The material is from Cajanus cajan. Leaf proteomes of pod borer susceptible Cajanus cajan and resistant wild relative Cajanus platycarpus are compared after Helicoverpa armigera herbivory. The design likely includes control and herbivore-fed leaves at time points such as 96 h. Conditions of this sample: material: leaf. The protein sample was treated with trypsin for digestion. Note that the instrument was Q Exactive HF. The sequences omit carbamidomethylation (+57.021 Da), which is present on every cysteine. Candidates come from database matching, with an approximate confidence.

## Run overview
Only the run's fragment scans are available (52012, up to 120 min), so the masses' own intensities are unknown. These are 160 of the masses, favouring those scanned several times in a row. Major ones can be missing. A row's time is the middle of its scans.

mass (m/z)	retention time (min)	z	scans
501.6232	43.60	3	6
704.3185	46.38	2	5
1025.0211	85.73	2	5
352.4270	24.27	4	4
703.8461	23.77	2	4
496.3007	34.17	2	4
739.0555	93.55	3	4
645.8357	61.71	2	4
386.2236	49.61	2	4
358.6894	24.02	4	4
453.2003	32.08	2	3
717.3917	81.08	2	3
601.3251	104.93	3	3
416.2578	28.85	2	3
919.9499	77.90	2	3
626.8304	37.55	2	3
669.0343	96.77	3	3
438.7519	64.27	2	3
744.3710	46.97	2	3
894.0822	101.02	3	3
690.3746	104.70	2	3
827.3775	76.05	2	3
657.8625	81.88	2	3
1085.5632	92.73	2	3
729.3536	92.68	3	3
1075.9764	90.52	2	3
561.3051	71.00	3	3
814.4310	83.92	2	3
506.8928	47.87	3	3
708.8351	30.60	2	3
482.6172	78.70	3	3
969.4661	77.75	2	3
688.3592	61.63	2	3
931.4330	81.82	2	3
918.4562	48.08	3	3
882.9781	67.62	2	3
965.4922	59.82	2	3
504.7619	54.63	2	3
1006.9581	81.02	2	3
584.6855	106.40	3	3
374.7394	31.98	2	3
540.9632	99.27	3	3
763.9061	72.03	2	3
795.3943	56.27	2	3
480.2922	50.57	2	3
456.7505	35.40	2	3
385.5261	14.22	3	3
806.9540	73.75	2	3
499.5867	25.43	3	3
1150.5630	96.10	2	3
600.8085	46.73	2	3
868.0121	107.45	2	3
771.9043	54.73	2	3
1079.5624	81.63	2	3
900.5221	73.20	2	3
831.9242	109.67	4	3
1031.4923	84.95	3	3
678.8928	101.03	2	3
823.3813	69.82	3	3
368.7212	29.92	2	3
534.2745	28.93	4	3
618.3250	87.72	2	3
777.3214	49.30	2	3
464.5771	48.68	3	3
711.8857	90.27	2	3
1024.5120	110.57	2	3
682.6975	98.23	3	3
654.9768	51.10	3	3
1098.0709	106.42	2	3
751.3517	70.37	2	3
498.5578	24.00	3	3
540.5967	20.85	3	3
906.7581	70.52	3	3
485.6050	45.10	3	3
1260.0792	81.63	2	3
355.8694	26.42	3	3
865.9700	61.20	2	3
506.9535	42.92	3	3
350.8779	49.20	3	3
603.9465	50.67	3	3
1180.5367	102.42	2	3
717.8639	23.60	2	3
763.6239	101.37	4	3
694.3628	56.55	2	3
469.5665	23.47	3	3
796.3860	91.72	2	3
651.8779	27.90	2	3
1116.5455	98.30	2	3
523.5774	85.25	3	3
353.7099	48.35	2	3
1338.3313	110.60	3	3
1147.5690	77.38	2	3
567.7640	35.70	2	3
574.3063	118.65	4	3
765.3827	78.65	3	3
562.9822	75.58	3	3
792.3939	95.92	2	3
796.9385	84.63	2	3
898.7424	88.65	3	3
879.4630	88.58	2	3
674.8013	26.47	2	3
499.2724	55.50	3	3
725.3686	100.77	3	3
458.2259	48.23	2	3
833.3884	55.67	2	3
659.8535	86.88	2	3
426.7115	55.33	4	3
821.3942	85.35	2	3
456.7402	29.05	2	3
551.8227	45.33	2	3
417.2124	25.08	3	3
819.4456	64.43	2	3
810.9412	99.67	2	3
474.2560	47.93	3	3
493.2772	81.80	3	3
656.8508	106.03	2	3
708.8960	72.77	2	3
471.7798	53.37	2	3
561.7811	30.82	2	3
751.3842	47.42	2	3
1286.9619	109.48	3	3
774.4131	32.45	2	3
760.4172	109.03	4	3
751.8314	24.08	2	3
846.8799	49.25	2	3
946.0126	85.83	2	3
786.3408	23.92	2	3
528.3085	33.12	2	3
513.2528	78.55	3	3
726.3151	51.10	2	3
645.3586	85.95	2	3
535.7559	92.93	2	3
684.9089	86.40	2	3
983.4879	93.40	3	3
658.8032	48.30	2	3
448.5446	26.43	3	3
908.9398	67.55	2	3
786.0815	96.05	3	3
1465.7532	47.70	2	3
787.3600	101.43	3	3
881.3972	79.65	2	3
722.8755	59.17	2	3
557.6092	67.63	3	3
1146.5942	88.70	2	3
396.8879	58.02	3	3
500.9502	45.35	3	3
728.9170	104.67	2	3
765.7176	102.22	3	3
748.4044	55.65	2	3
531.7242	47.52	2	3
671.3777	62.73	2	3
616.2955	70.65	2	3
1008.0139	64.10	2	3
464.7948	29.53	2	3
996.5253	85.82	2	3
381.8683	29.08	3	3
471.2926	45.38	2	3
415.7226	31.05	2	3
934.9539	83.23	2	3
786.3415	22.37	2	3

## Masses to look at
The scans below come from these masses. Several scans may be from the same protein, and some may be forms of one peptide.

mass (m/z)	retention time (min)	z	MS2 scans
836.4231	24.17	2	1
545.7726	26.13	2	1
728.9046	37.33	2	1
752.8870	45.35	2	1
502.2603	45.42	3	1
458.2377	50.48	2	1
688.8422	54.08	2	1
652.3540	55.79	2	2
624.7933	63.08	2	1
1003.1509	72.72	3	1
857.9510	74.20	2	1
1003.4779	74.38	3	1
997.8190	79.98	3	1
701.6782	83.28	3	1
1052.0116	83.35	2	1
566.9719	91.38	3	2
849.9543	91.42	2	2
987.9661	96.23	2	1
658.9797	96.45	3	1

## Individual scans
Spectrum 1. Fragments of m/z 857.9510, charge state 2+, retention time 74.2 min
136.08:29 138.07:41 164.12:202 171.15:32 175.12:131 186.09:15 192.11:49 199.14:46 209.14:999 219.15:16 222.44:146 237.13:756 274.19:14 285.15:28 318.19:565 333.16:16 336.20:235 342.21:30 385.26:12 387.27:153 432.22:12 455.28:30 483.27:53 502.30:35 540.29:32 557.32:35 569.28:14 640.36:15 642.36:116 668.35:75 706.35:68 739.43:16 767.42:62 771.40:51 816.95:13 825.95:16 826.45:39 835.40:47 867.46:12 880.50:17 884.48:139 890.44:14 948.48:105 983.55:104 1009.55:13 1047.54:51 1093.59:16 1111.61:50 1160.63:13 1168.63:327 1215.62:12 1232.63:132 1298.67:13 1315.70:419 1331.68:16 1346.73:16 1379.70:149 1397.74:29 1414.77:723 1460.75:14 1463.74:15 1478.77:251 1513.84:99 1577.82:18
Match: HVVFGQVLEGM[Oxidation]DIVR, near certain
From: Peptidyl-prolyl cis-trans isomerase (KK1_008268, A0A151U8E3)
Labelled peaks: int(VV-CO) (171.15) | y1 (175.12) | int(GQ) (186.09) | int(VV) (199.14) | a2 (209.14) | b2 (237.13) | y2 (274.19) | int(GQV) (285.15) | b3-H2O (318.19) | int(FGQ) (333.16) | b3 (336.20) | y3 (387.27) | int(VFGQ) (432.22) | a4 (455.28) | b4 (483.27) | y4 (502.30) | b5 (540.29) | a6 (640.36) | y6-CH4SO (642.36) | b6 (668.35) | y6 (706.35) | a7 (739.43) | b7 (767.42) | y7-CH4SO (771.40) | prec-CH4SO^2 (825.95) | y7 (835.40) | b8 (880.50) | y8-CH4SO (884.48) | y8 (948.48) | y9-CH4SO (983.55) | b9 (1009.55) | y9 (1047.54) | y10-CH4SO (1111.61) | y11-CH4SO (1168.63) | y11 (1232.63) | y12-CH4SO (1315.70) | y12 (1379.70) | y13-CH4SO (1414.77) | y13-H2O (1460.75) | y13 (1478.77) | y14-CH4SO (1513.84) | y14 (1577.82)

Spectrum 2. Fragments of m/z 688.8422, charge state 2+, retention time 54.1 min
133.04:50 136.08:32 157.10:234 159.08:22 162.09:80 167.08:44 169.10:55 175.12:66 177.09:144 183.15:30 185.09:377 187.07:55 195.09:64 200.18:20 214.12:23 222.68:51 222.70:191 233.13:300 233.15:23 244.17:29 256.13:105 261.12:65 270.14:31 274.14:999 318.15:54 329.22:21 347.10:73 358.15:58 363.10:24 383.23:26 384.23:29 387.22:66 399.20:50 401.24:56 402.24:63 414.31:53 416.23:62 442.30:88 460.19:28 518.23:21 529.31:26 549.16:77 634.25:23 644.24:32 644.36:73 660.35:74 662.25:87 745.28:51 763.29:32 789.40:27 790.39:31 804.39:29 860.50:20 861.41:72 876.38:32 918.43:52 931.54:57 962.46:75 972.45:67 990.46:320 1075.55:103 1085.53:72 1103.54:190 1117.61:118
Match: KVTISDCGELPSA, near certain
From: Peptidyl-prolyl cis-trans isomerase (KK1_008268, A0A151U8E3)
Labelled peaks: imm(C(cam)) (133.04) | int(PS-CO) (157.10) | y2-H2O (159.08) | int(PS-H2O) (167.08) | y2 (177.09) | int(PS) (185.09) | int(GE) (187.07) | a2 (200.18) | y3-H2O (256.13) | y3 (274.14) | b3 (329.22) | int(CGE) (347.10) | int(SDC) (363.10) | y4 (387.22) | int(VTIS) (401.24) | a4 (414.31) | b4 (442.30) | int(CGEL) (460.19) | b6 (644.36) | b7 (804.39) | b8 (861.41) | a9 (962.46) | b9-H2O (972.45) | b9 (990.46) | a10 (1075.55) | b10-H2O (1085.53) | b10 (1103.54)

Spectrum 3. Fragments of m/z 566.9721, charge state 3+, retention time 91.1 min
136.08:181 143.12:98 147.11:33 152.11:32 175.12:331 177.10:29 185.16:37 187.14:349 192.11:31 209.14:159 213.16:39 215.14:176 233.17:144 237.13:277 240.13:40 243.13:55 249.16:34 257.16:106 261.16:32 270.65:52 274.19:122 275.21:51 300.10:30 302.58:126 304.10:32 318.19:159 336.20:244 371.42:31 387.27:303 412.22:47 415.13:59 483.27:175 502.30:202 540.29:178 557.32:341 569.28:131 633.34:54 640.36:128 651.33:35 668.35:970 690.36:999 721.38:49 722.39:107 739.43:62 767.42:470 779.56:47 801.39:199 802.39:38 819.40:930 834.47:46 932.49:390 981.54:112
Relative to scan 1, the neutral mass is about 15.99 Da lighter. The peaks in common include scan 1's b4, b5, b6, b7, y1, y2, y3 and y4. Shifted by that mass: that scan's y6 to 690.36, y7 to 819.40, y8 to 932.49.
Match: HVVFGQVLEGMDIVR, near certain
From: Peptidyl-prolyl cis-trans isomerase (KK1_008268, A0A151U8E3)
Labelled peaks: y1 (175.12) | int(VL-CO) (185.16) | a2 (209.14) | int(VL) (213.16) | int(LE-CO) (215.14) | b2 (237.13) | int(LE) (243.13) | y2-NH3 (257.16) | b5^2 (270.65) | y2 (274.19) | int(GMD) (304.10) | b3-H2O (318.19) | b3 (336.20) | y3 (387.27) | b4 (483.27) | y4 (502.30) | b5 (540.29) | y5 (633.34) | a6 (640.36) | b6 (668.35) | y6 (690.36) | a7 (739.43) | b7 (767.42) | y7-H2O (801.39) | y7 (819.40) | y8 (932.49)

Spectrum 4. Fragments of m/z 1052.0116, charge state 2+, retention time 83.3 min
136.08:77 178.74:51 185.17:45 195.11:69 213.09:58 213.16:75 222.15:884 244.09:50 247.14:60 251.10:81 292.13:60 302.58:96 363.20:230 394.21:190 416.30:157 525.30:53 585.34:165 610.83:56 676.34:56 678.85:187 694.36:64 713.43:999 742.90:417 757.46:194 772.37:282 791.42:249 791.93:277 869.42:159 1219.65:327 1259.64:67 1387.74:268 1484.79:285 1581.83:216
Match: DYQDPPPAPFFDPAELRK, very likely
From: Aquaporin PIP2-2 (KK1_010114, A0A151TV53)
Labelled peaks: imm(Y) (136.08) | int(PP) (195.11) | int(DP) (213.09) | int(QD) (244.09) | a2 (251.10) | int(YQ) (292.13) | int(PPPA) (363.20) | y3 (416.30) | y12^2 (694.36) | y6 (713.43) | y13^2 (742.90) | y14^2 (791.42) | y14^2 M+1 (791.93) | y10 (1219.65) | y12 (1387.74) | y13 (1484.79) | y14 (1581.83)

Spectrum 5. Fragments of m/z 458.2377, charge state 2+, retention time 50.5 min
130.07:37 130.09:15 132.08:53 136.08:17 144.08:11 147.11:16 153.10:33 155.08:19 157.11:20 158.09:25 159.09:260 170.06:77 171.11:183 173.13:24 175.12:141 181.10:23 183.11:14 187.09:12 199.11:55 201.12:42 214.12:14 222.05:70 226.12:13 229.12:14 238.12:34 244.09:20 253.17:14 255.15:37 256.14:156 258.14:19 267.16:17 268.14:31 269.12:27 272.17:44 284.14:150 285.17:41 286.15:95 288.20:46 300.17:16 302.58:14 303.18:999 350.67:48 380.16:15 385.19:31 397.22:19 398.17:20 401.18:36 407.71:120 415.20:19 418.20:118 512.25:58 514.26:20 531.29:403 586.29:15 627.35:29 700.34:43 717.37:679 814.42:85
Match: TPWLDQR, near certain
From: Peptidyl-prolyl cis-trans isomerase (KK1_008268, A0A151U8E3)
Labelled peaks: y1-H2O (157.11) | y1-NH3 (158.09) | imm(W) (159.09) | a2 (171.11) | y1 (175.12) | b2-H2O (181.10) | b2 (199.11) | int(LD-CO) (201.12) | int(LD) (229.12) | int(DQ) (244.09) | int(PW-CO) (256.14) | int(WL-CO) (272.17) | int(PW) (284.14) | y2-H2O (285.17) | y2-NH3 (286.15) | int(WL) (300.17) | y2 (303.18) | y5-NH3^2 (350.67) | b3 (385.19) | int(PWL) (397.22) | y3-NH3 (401.18) | y6^2 (407.71) | int(WLD) (415.20) | y3 (418.20) | int(PWLD) (512.25) | y4-NH3 (514.26) | y4 (531.29) | y5-NH3 (700.34) | y5 (717.37) | y6 (814.42)

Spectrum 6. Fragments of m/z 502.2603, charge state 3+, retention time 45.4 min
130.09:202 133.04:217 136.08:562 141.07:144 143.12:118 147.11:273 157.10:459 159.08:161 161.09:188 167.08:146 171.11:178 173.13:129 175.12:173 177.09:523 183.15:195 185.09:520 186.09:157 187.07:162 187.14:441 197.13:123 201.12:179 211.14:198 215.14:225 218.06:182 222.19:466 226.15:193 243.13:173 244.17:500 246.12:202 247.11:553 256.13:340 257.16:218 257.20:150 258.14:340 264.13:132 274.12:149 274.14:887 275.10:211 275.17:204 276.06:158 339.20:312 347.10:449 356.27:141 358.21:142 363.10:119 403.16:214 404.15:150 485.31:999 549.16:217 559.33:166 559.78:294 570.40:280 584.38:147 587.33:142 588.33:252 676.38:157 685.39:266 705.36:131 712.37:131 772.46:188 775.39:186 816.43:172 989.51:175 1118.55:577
Against scan 2, this peptide measures about 128.09 Da heavier. Shared peaks include that scan's y2 and y3. Shifted by that mass: that scan's b4 to 570.40 (b5 here), b6 to 772.46 (b7 here), b8 to 989.51 (b9 here), b9 to 1118.55 (b10 here).
Match: KKVTISDCGELPSA, near certain
From: Peptidyl-prolyl cis-trans isomerase (KK1_008268, A0A151U8E3)
Labelled peaks: imm(C(cam)) (133.04) | y2-H2O (159.08) | y2 (177.09) | y3-H2O (256.13) | b2 (257.20) | y3 (274.14) | int(CGE) (347.10) | b3 (356.27) | int(SDC) (363.10) | b10^2 (559.78) | b5 (570.40) | b7 (772.46) | b9 (989.51) | b10 (1118.55)

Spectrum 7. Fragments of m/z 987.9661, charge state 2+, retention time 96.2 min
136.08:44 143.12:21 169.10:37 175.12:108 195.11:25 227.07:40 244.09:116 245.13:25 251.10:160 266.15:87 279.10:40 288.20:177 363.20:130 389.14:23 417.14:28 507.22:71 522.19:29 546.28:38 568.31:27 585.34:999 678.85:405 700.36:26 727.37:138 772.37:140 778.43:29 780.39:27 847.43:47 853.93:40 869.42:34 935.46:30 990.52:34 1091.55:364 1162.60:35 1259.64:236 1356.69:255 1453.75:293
Compared with scan 4, this peptide measures about 128.09 Da lighter. Moved by the same mass: scan 4's y3 to 288.20 (y2 here), y6 to 585.34 (y5 here), y10 to 1091.55 (y9 here), y12 to 1259.64 (y11 here), y13 to 1356.69 (y12 here).
Match: DYQDPPPAPFFDPAELR, near certain
From: Aquaporin PIP2-2 (KK1_010114, A0A151TV53)
Labelled peaks: imm(Y) (136.08) | int(PA) (169.10) | y1 (175.12) | int(PP) (195.11) | int(QD) (244.09) | int(PF) (245.13) | a2 (251.10) | int(PPA) (266.15) | b2 (279.10) | y2 (288.20) | int(PPPA) (363.20) | b3-H2O (389.14) | int(PFFD) (507.22) | b4 (522.19) | y9^2 (546.28) | y5-NH3 (568.31) | y5 (585.34) | y12^2 (678.85) | y6 (700.36) | y13^2 (727.37) | y7 (847.43) | y9 (1091.55) | y10 (1162.60) | y11 (1259.64) | y12 (1356.69) | y13 (1453.75)

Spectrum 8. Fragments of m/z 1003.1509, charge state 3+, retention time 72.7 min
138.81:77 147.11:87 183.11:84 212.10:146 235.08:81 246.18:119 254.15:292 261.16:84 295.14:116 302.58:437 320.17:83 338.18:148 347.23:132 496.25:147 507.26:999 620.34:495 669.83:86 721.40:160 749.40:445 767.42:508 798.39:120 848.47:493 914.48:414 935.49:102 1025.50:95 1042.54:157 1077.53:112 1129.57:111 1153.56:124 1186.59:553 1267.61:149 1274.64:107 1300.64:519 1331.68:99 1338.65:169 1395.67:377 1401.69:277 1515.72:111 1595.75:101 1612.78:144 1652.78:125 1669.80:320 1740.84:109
Match: LSHTGPGVVSM[Oxidation]ANAGPNTNGSQFFICTVK, near certain
From: Peptidyl-prolyl cis-trans isomerase (KK1_008268, A0A151U8E3)
Labelled peaks: y1 (147.11) | b2-H2O (183.11) | int(PN) (212.10) | int(SM[Oxidation]) (235.08) | y2 (246.18) | int(PGV) (254.15) | int(FI) (261.16) | b3-H2O (320.17) | b3 (338.18) | y3 (347.23) | b5 (496.25) | y4 (507.26) | y5 (620.34) | b14^2 (669.83) | a8 (721.40) | b8 (749.40) | y6 (767.42) | y14-NH3^2 (798.39) | b9 (848.47) | y7 (914.48) | b10 (935.49) | y8-NH3 (1025.50) | y8 (1042.54) | y9 (1129.57) | b12 (1153.56) | y10 (1186.59) | b13 (1267.61) | b14-CH4SO (1274.64) | y11 (1300.64) | b15-CH4SO (1331.68) | b14 (1338.65) | b15 (1395.67) | y12 (1401.69) | y13 (1515.72) | y14-NH3 (1595.75) | y14 (1612.78) | y15-NH3 (1652.78) | y15 (1669.80) | y16 (1740.84)

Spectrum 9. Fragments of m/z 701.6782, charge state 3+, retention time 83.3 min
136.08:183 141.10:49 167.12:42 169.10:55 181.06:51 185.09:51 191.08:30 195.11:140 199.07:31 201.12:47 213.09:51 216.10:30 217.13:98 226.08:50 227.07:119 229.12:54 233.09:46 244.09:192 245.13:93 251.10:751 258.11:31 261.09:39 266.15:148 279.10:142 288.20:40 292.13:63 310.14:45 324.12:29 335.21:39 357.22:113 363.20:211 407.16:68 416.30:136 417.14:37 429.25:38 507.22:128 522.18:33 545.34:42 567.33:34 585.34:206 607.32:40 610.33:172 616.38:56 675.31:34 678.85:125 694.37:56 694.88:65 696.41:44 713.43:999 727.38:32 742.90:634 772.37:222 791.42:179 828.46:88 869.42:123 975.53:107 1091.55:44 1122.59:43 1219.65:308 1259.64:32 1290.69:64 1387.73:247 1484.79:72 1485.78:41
Same neutral mass as scan 4, at another charge and at about the same time. The peaks in common include scan 4's y3, y6, y10, y12, y12^2, y13, y13^2 and y14^2.
Match: DYQDPPPAPFFDPAELRK, near certain
From: Aquaporin PIP2-2 (KK1_010114, A0A151TV53)
Labelled peaks: imm(Y) (136.08) | int(PA-CO) (141.10) | int(PP-CO) (167.12) | int(PA) (169.10) | int(DP-CO) (185.09) | int(PP) (195.11) | int(DP) (213.09) | int(QD-CO) (216.10) | int(PF-CO) (217.13) | int(QD) (244.09) | int(PF) (245.13) | a2 (251.10) | b2-H2O (261.09) | int(PPA) (266.15) | b2 (279.10) | int(YQ) (292.13) | int(DPP) (310.14) | y6^2 (357.22) | int(PPPA) (363.20) | b3 (407.16) | y3 (416.30) | int(PFFD) (507.22) | b4 (522.18) | y4 (545.34) | int(PAELR) (567.33) | int(PPPAPF) (607.32) | y10^2 (610.33) | y5 (616.38) | int(PAPFFD) (675.31) | y12^2 (694.37) | y12^2 M+1 (694.88) | y6-NH3 (696.41) | y6 (713.43) | y13^2 (742.90) | y14^2 (791.42) | y7 (828.46) | y8 (975.53) | y9 (1122.59) | y10 (1219.65) | y11 (1290.69) | y12 (1387.73) | y13 (1484.79)

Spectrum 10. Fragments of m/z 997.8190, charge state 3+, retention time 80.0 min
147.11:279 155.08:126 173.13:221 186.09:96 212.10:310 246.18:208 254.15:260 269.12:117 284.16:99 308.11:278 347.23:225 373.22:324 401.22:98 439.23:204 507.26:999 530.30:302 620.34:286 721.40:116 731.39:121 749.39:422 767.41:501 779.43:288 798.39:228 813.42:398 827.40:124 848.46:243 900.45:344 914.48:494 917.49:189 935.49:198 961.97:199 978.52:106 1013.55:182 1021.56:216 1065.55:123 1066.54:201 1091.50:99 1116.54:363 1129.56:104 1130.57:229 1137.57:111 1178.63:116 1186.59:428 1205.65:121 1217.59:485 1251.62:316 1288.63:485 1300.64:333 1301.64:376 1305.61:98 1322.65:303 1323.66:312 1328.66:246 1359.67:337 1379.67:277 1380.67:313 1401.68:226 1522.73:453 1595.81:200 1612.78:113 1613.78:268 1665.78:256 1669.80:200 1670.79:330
Relative to scan 8, the neutral mass is about 16.00 Da lighter. Shared peaks include scan 8's y6, y7, y9, y10, y11, y12, y14 and y15. Moved by the same mass: scan 8's b12 to 1137.57, b13 to 1251.62, b14 to 1322.65, b15 to 1379.67.
Match: LSHTGPGVVSMANAGPNTNGSQFFICTVK, near certain
From: Peptidyl-prolyl cis-trans isomerase (KK1_008268, A0A151U8E3)
Labelled peaks: y1 (147.11) | int(GP) (155.08) | a2 (173.13) | int(AN) (186.09) | int(PN) (212.10) | y2 (246.18) | int(PGV) (254.15) | int(GPN) (269.12) | y3 (347.23) | b4 (439.23) | y4 (507.26) | y5 (620.34) | a8 (721.40) | b8-H2O (731.39) | b8 (749.39) | y6 (767.41) | y14-NH3^2 (798.39) | b9 (848.46) | y7 (914.48) | b10-H2O (917.49) | b10 (935.49) | b11 (1066.54) | y9 (1129.56) | b12 (1137.57) | y10 (1186.59) | b13 (1251.62) | y11 (1300.64) | y11 M+1 (1301.64) | b14 (1322.65) | b14 M+1 (1323.66) | b15 (1379.67) | b15 M+1 (1380.67) | y12 (1401.68) | y14 (1612.78) | y15 (1669.80) | y15 M+1 (1670.79)

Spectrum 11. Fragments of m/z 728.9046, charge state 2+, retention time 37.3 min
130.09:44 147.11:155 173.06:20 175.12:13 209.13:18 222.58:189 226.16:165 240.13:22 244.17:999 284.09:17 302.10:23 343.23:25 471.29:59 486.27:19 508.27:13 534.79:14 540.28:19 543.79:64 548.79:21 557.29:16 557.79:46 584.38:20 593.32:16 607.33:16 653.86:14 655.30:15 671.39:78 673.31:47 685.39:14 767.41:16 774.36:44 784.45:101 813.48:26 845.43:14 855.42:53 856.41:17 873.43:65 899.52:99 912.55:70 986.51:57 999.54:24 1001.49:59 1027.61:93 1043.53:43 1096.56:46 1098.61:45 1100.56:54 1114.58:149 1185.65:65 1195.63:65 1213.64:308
Match: unassigned

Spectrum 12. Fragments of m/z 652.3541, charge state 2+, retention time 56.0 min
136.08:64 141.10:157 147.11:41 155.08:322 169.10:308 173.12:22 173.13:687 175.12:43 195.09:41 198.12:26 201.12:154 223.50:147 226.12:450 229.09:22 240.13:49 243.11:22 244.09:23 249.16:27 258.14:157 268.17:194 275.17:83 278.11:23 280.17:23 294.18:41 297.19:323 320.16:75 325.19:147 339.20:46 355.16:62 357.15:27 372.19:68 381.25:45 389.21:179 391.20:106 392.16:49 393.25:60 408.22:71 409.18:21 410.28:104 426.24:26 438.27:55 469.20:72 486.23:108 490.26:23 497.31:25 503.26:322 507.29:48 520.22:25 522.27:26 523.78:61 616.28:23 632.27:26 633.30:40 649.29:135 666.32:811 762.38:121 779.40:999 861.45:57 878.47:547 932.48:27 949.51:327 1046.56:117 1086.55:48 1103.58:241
Match: SLGPAVIYNNQK, near certain
From: Aquaporin PIP2-2 (KK1_010114, A0A151TV53)
Labelled peaks: imm(Y) (136.08) | int(PA-CO) (141.10) | y1 (147.11) | int(GP) (155.08) | int(PA) (169.10) | a2 (173.13) | b2 (201.12) | int(GPA) (226.12) | int(NN) (229.09) | b3-H2O (240.13) | int(NQ) (243.11) | b3 (258.14) | int(LGP) (268.17) | y2 (275.17) | int(YN) (278.11) | int(GPAV) (325.19) | int(LGPA) (339.20) | int(NNQ) (357.15) | y3-NH3 (372.19) | int(PAVI) (381.25) | y3 (389.21) | int(IYN) (391.20) | int(YNN) (392.16) | b5-H2O (408.22) | b5 (426.24) | y4-NH3 (486.23) | int(VIYN) (490.26) | y4 (503.26) | b6-H2O (507.29) | int(YNNQ) (520.22) | y9^2 (523.78) | y5-NH3 (649.29) | y5 (666.32) | y6-NH3 (762.38) | y6 (779.40) | y7-NH3 (861.45) | y7 (878.47) | y8-NH3 (932.48) | y8 (949.51) | y9 (1046.56) | y10-NH3 (1086.55) | y10 (1103.58)

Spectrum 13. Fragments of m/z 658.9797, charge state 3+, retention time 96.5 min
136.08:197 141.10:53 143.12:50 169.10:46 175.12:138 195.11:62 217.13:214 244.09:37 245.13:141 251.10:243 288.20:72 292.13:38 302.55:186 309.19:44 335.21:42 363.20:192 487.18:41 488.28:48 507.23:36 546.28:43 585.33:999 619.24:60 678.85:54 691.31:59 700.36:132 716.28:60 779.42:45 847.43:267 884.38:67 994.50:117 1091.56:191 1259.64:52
The same neutral mass as scan 7, in a different charge state and at about the same time. Recurring here: scan 7's y2, y5, y6, y7, y9, y9^2, y11 and y12^2.
Match: DYQDPPPAPFFDPAELR, near certain
From: Aquaporin PIP2-2 (KK1_010114, A0A151TV53)
Labelled peaks: imm(Y) (136.08) | int(PA-CO) (141.10) | int(PA) (169.10) | y1 (175.12) | int(PP) (195.11) | int(PF-CO) (217.13) | int(QD) (244.09) | int(PF) (245.13) | a2 (251.10) | y2 (288.20) | int(YQ) (292.13) | int(PPPA) (363.20) | y4 (488.28) | int(PFFD) (507.23) | y9^2 (546.28) | y5 (585.33) | b5 (619.24) | y12^2 (678.85) | y6 (700.36) | b6 (716.28) | y7 (847.43) | b8 (884.38) | y8 (994.50) | y9 (1091.56) | y11 (1259.64)

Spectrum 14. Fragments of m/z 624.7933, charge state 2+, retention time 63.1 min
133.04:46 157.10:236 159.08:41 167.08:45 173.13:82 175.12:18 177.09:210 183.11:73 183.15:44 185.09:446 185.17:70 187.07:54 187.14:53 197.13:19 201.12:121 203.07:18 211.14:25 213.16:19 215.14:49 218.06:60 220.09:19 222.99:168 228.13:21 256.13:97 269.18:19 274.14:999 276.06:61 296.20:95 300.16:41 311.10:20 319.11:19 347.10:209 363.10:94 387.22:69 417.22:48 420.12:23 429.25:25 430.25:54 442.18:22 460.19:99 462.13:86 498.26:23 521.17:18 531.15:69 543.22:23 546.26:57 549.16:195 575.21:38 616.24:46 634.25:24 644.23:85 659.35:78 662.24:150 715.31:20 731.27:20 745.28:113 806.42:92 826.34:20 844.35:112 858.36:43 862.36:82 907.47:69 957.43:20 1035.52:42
Relative to scan 2, this peptide measures about 128.10 Da lighter. The peaks in common include that scan's y2, y3 and y4. Moved by the same mass: that scan's b3 to 201.12 (b2 here), b9 to 862.36 (b8 here).
Match: VTISDCGELPSA, very likely
From: Peptidyl-prolyl cis-trans isomerase (KK1_008268, A0A151U8E3)
Labelled peaks: imm(C(cam)) (133.04) | y2-H2O (159.08) | a2 (173.13) | y2 (177.09) | b2-H2O (183.11) | b2 (201.12) | y3-H2O (256.13) | y3 (274.14) | b3-H2O (296.20) | int(GEL) (300.16) | int(CGE) (347.10) | int(SDC) (363.10) | y4 (387.22) | int(SDCG) (420.12) | int(CGEL) (460.19) | int(DCGE) (462.13) | b5-H2O (498.26) | b7-H2O (715.31) | b8-H2O (844.35) | b8 (862.36) | b9-H2O (957.43)
Probably co-isolated: LVQTFLEANGR, charge 2, m/z 624.34; its peaks: y1 (175.12) | b2 (213.16) | y4 (417.22) | y5 (546.26) | y6 (659.35) | y7 (806.42) | y8 (907.47) | y9 (1035.52)

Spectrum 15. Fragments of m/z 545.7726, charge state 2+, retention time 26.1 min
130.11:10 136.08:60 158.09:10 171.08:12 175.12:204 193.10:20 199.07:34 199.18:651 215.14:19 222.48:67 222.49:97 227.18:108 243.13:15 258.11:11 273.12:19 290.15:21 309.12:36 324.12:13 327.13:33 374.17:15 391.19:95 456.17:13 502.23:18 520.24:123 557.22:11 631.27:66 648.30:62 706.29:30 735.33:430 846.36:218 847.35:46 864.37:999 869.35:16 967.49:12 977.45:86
Match: LIESQETDR, near certain
From: Peptidyl-prolyl cis-trans isomerase (KK1_008268, A0A151U8E3)
Labelled peaks: y1-NH3 (158.09) | y1 (175.12) | a2 (199.18) | int(IE-CO) (215.14) | b2 (227.18) | int(IE) (243.13) | int(QE) (258.11) | y2-NH3 (273.12) | y2 (290.15) | y3-NH3 (374.17) | y3 (391.19) | y4-H2O (502.23) | y4 (520.24) | y5-NH3 (631.27) | y5 (648.30) | y6 (735.33) | y7-H2O (846.36) | y7-NH3 (847.35) | y7 (864.37) | y8 (977.45)

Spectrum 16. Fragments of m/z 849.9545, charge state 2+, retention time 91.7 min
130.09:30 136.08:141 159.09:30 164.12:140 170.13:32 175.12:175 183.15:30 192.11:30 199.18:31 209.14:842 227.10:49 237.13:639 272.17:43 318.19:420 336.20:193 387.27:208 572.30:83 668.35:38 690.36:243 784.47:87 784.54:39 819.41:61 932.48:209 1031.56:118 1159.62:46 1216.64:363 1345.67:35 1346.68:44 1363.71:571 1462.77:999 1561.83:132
Same neutral mass as scan 3, in a different charge state. Shared peaks include that scan's b2, b3, b6, y1, y3, y6, y7 and y8.
Match: HVVFGQVLEGMDIVR, near certain
From: Peptidyl-prolyl cis-trans isomerase (KK1_008268, A0A151U8E3)
Labelled peaks: y1 (175.12) | a2 (209.14) | b2 (237.13) | b3-H2O (318.19) | b3 (336.20) | y3 (387.27) | b6 (668.35) | y6 (690.36) | y7 (819.41) | y8 (932.48) | y9 (1031.56) | y10 (1159.62) | y11 (1216.64) | y12-NH3 (1346.68) | y12 (1363.71) | y13 (1462.77) | y14 (1561.83)

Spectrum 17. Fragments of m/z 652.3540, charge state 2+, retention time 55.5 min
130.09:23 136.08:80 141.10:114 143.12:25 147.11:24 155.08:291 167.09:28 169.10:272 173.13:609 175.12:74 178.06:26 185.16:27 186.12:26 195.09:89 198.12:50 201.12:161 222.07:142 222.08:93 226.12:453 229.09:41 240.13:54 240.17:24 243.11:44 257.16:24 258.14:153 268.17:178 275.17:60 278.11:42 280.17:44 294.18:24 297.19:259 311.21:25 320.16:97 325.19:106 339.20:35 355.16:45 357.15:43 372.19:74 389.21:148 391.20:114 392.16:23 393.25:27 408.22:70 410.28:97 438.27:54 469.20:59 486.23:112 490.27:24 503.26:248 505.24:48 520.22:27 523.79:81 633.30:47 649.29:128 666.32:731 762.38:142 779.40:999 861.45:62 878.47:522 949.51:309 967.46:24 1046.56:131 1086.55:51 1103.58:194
The same precursor as scan 12. Recurring here: scan 12's y4, y5, y6, y7, y8, y9, y9^2 and y10.
Match: SLGPAVIYNNQK, near certain
From: Aquaporin PIP2-2 (KK1_010114, A0A151TV53)
Labelled peaks: y1-NH3 (130.09) | imm(Y) (136.08) | int(PA-CO) (141.10) | y1 (147.11) | int(GP) (155.08) | int(PA) (169.10) | a2 (173.13) | b2 (201.12) | int(GPA) (226.12) | int(NN) (229.09) | b3-H2O (240.13) | int(NQ) (243.11) | y2-H2O (257.16) | b3 (258.14) | int(LGP) (268.17) | y2 (275.17) | int(YN) (278.11) | int(GPAV) (325.19) | int(LGPA) (339.20) | int(NNQ) (357.15) | y3-NH3 (372.19) | y3 (389.21) | int(IYN) (391.20) | int(YNN) (392.16) | b5-H2O (408.22) | y4-NH3 (486.23) | int(VIYN) (490.27) | y4 (503.26) | int(IYNN) (505.24) | int(YNNQ) (520.22) | y9^2 (523.79) | y5-NH3 (649.29) | y5 (666.32) | y6-NH3 (762.38) | y6 (779.40) | y7-NH3 (861.45) | y7 (878.47) | y8 (949.51) | y9 (1046.56) | y10-NH3 (1086.55) | y10 (1103.58)

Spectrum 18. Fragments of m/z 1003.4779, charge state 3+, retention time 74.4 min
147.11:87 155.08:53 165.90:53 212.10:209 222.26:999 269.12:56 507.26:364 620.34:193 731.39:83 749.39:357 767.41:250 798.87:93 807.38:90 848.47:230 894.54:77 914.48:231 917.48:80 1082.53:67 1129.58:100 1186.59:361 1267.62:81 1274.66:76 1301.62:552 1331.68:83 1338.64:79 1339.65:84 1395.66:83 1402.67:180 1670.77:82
Relative to scan 8, this peptide measures about 0.98 Da heavier. Recurring here: that scan's b15, y1, y4, y5, y6, y7, y9 and y10. Shifted by that mass: scan 8's y11 to 1301.62, y12 to 1402.67, y15 to 1670.77.
Match: LSHTGPGVVSM[Oxidation]ANAGPNTN[Deamidated]GSQFFICTVK, near certain
From: Peptidyl-prolyl cis-trans isomerase (KK1_008268, A0A151U8E3)
Labelled peaks: y1 (147.11) | int(GP) (155.08) | int(PN) (212.10) | int(GPN) (269.12) | y4 (507.26) | y5 (620.34) | b8-H2O (731.39) | b8 (749.39) | y6 (767.41) | y14-NH3^2 (798.87) | y14^2 (807.38) | b9 (848.47) | y7 (914.48) | b10-H2O (917.48) | b11 (1082.53) | y9 (1129.58) | y10 (1186.59) | b13 (1267.62) | b14-CH4SO (1274.66) | y11 (1301.62) | b15-CH4SO (1331.68) | b14 (1338.64) | b15 (1395.66) | y12 (1402.67) | y15 (1670.77)

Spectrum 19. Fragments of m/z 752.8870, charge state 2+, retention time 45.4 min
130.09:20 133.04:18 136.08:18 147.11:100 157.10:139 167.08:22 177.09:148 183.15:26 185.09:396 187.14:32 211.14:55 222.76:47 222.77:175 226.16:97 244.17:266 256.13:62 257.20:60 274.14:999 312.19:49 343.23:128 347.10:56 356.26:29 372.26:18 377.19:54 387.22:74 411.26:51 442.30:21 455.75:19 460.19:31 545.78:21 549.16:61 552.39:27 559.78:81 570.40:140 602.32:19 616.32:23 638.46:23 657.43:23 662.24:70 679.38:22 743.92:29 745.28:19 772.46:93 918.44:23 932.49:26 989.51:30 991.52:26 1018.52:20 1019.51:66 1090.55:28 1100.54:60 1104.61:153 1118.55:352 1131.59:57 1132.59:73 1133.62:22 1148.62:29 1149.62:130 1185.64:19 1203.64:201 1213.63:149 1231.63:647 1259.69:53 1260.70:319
Same neutral mass as scan 6, in a different charge state and at about the same time. Recurring here: scan 6's b3, b5, b7, b9, b10, b10^2, y2 and y3.
Match: KKVTISDCGELPSA, near certain
From: Peptidyl-prolyl cis-trans isomerase (KK1_008268, A0A151U8E3)
Labelled peaks: imm(C(cam)) (133.04) | int(PS-CO) (157.10) | int(PS-H2O) (167.08) | y2 (177.09) | int(LP-CO) (183.15) | int(PS) (185.09) | int(LP) (211.14) | y3-H2O (256.13) | b2 (257.20) | y3 (274.14) | int(CGE) (347.10) | b3 (356.26) | y4 (387.22) | int(KVTI) (442.30) | int(CGEL) (460.19) | b5-H2O (552.39) | b10^2 (559.78) | b5 (570.40) | b11^2 (616.32) | b6 (657.43) | b7 (772.46) | b8 (932.49) | b9 (989.51) | a10 (1090.55) | b10-H2O (1100.54) | b10 (1118.55) | a11 (1203.64) | b11-H2O (1213.63) | b11 (1231.63)
Probably co-isolated: YGRPLLGCTIKPK, charge 2, m/z 751.93; its peaks: y1 (147.11) | y2 (244.17) | y3 (372.26) | b3 (377.19) | b9 (1018.52) | b10 (1131.59) | b11 (1259.69)

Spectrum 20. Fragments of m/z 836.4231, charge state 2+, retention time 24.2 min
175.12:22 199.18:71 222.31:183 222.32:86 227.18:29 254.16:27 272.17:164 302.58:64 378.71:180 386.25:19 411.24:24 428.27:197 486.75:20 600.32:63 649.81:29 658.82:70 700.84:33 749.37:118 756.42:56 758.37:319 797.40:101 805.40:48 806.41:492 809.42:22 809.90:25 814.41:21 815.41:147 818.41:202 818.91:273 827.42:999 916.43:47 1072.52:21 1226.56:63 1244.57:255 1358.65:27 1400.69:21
Match: LIESQETDRGDRPR, near certain
From: Peptidyl-prolyl cis-trans isomerase (KK1_008268, A0A151U8E3)
Labelled peaks: y1 (175.12) | a2 (199.18) | b2 (227.18) | y2-H2O (254.16) | y2 (272.17) | y3-NH3 (411.24) | y3 (428.27) | y8^2 (486.75) | y5 (600.32) | y11-H2O^2 (649.81) | y11^2 (658.82) | b12^2 (700.84) | b13^2 (749.37) | y6 (756.42) | prec-H2O^2 (827.42) | b8 (916.43) | b9 (1072.52) | b11-H2O (1226.56) | b11 (1244.57) | b12 (1400.69)

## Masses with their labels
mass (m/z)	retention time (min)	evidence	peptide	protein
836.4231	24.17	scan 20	LIESQETDRGDRPR	Peptidyl-prolyl cis-trans isomerase (A0A151U8E3)
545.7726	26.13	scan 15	LIESQETDR	Peptidyl-prolyl cis-trans isomerase (A0A151U8E3)
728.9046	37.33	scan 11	no label	-
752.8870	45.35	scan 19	KKVTISDCGELPSA	Peptidyl-prolyl cis-trans isomerase (A0A151U8E3)
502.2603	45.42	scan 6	KKVTISDCGELPSA	Peptidyl-prolyl cis-trans isomerase (A0A151U8E3)
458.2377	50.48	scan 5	TPWLDQR	Peptidyl-prolyl cis-trans isomerase (A0A151U8E3)
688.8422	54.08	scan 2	KVTISDCGELPSA	Peptidyl-prolyl cis-trans isomerase (A0A151U8E3)
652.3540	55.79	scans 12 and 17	SLGPAVIYNNQK	Aquaporin PIP2-2 (A0A151TV53)
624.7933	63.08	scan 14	VTISDCGELPSA	Peptidyl-prolyl cis-trans isomerase (A0A151U8E3)
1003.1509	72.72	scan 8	LSHTGPGVVSM[Oxidation]ANAGPNTNGSQFFICTVK	Peptidyl-prolyl cis-trans isomerase (A0A151U8E3)
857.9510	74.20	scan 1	HVVFGQVLEGM[Oxidation]DIVR	Peptidyl-prolyl cis-trans isomerase (A0A151U8E3)
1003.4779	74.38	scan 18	LSHTGPGVVSM[Oxidation]ANAGPNTN[Deamidated]GSQFFICTVK	Peptidyl-prolyl cis-trans isomerase (A0A151U8E3)
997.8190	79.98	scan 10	LSHTGPGVVSMANAGPNTNGSQFFICTVK	Peptidyl-prolyl cis-trans isomerase (A0A151U8E3)
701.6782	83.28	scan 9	DYQDPPPAPFFDPAELRK	Aquaporin PIP2-2 (A0A151TV53)
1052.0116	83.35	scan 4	DYQDPPPAPFFDPAELRK	Aquaporin PIP2-2 (A0A151TV53)
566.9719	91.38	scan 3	HVVFGQVLEGMDIVR	Peptidyl-prolyl cis-trans isomerase (A0A151U8E3)
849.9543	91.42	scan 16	HVVFGQVLEGMDIVR	Peptidyl-prolyl cis-trans isomerase (A0A151U8E3)
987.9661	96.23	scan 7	DYQDPPPAPFFDPAELR	Aquaporin PIP2-2 (A0A151TV53)
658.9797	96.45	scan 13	DYQDPPPAPFFDPAELR	Aquaporin PIP2-2 (A0A151TV53)

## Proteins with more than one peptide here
- Scans 1, 2, 3, 5, 6, 8, 10, 14, 15, 16, 18, 19 and 20: 8 peptides of Peptidyl-prolyl cis-trans isomerase (KK1_008268, A0A151U8E3). These scans cover residues 30-108 of its 108 residues.
- Scans 4, 7, 9, 12, 13 and 17: 3 peptides of Aquaporin PIP2-2 (KK1_010114, A0A151TV53). These scans cover residues 17-34 and 230-241 of its 285 residues.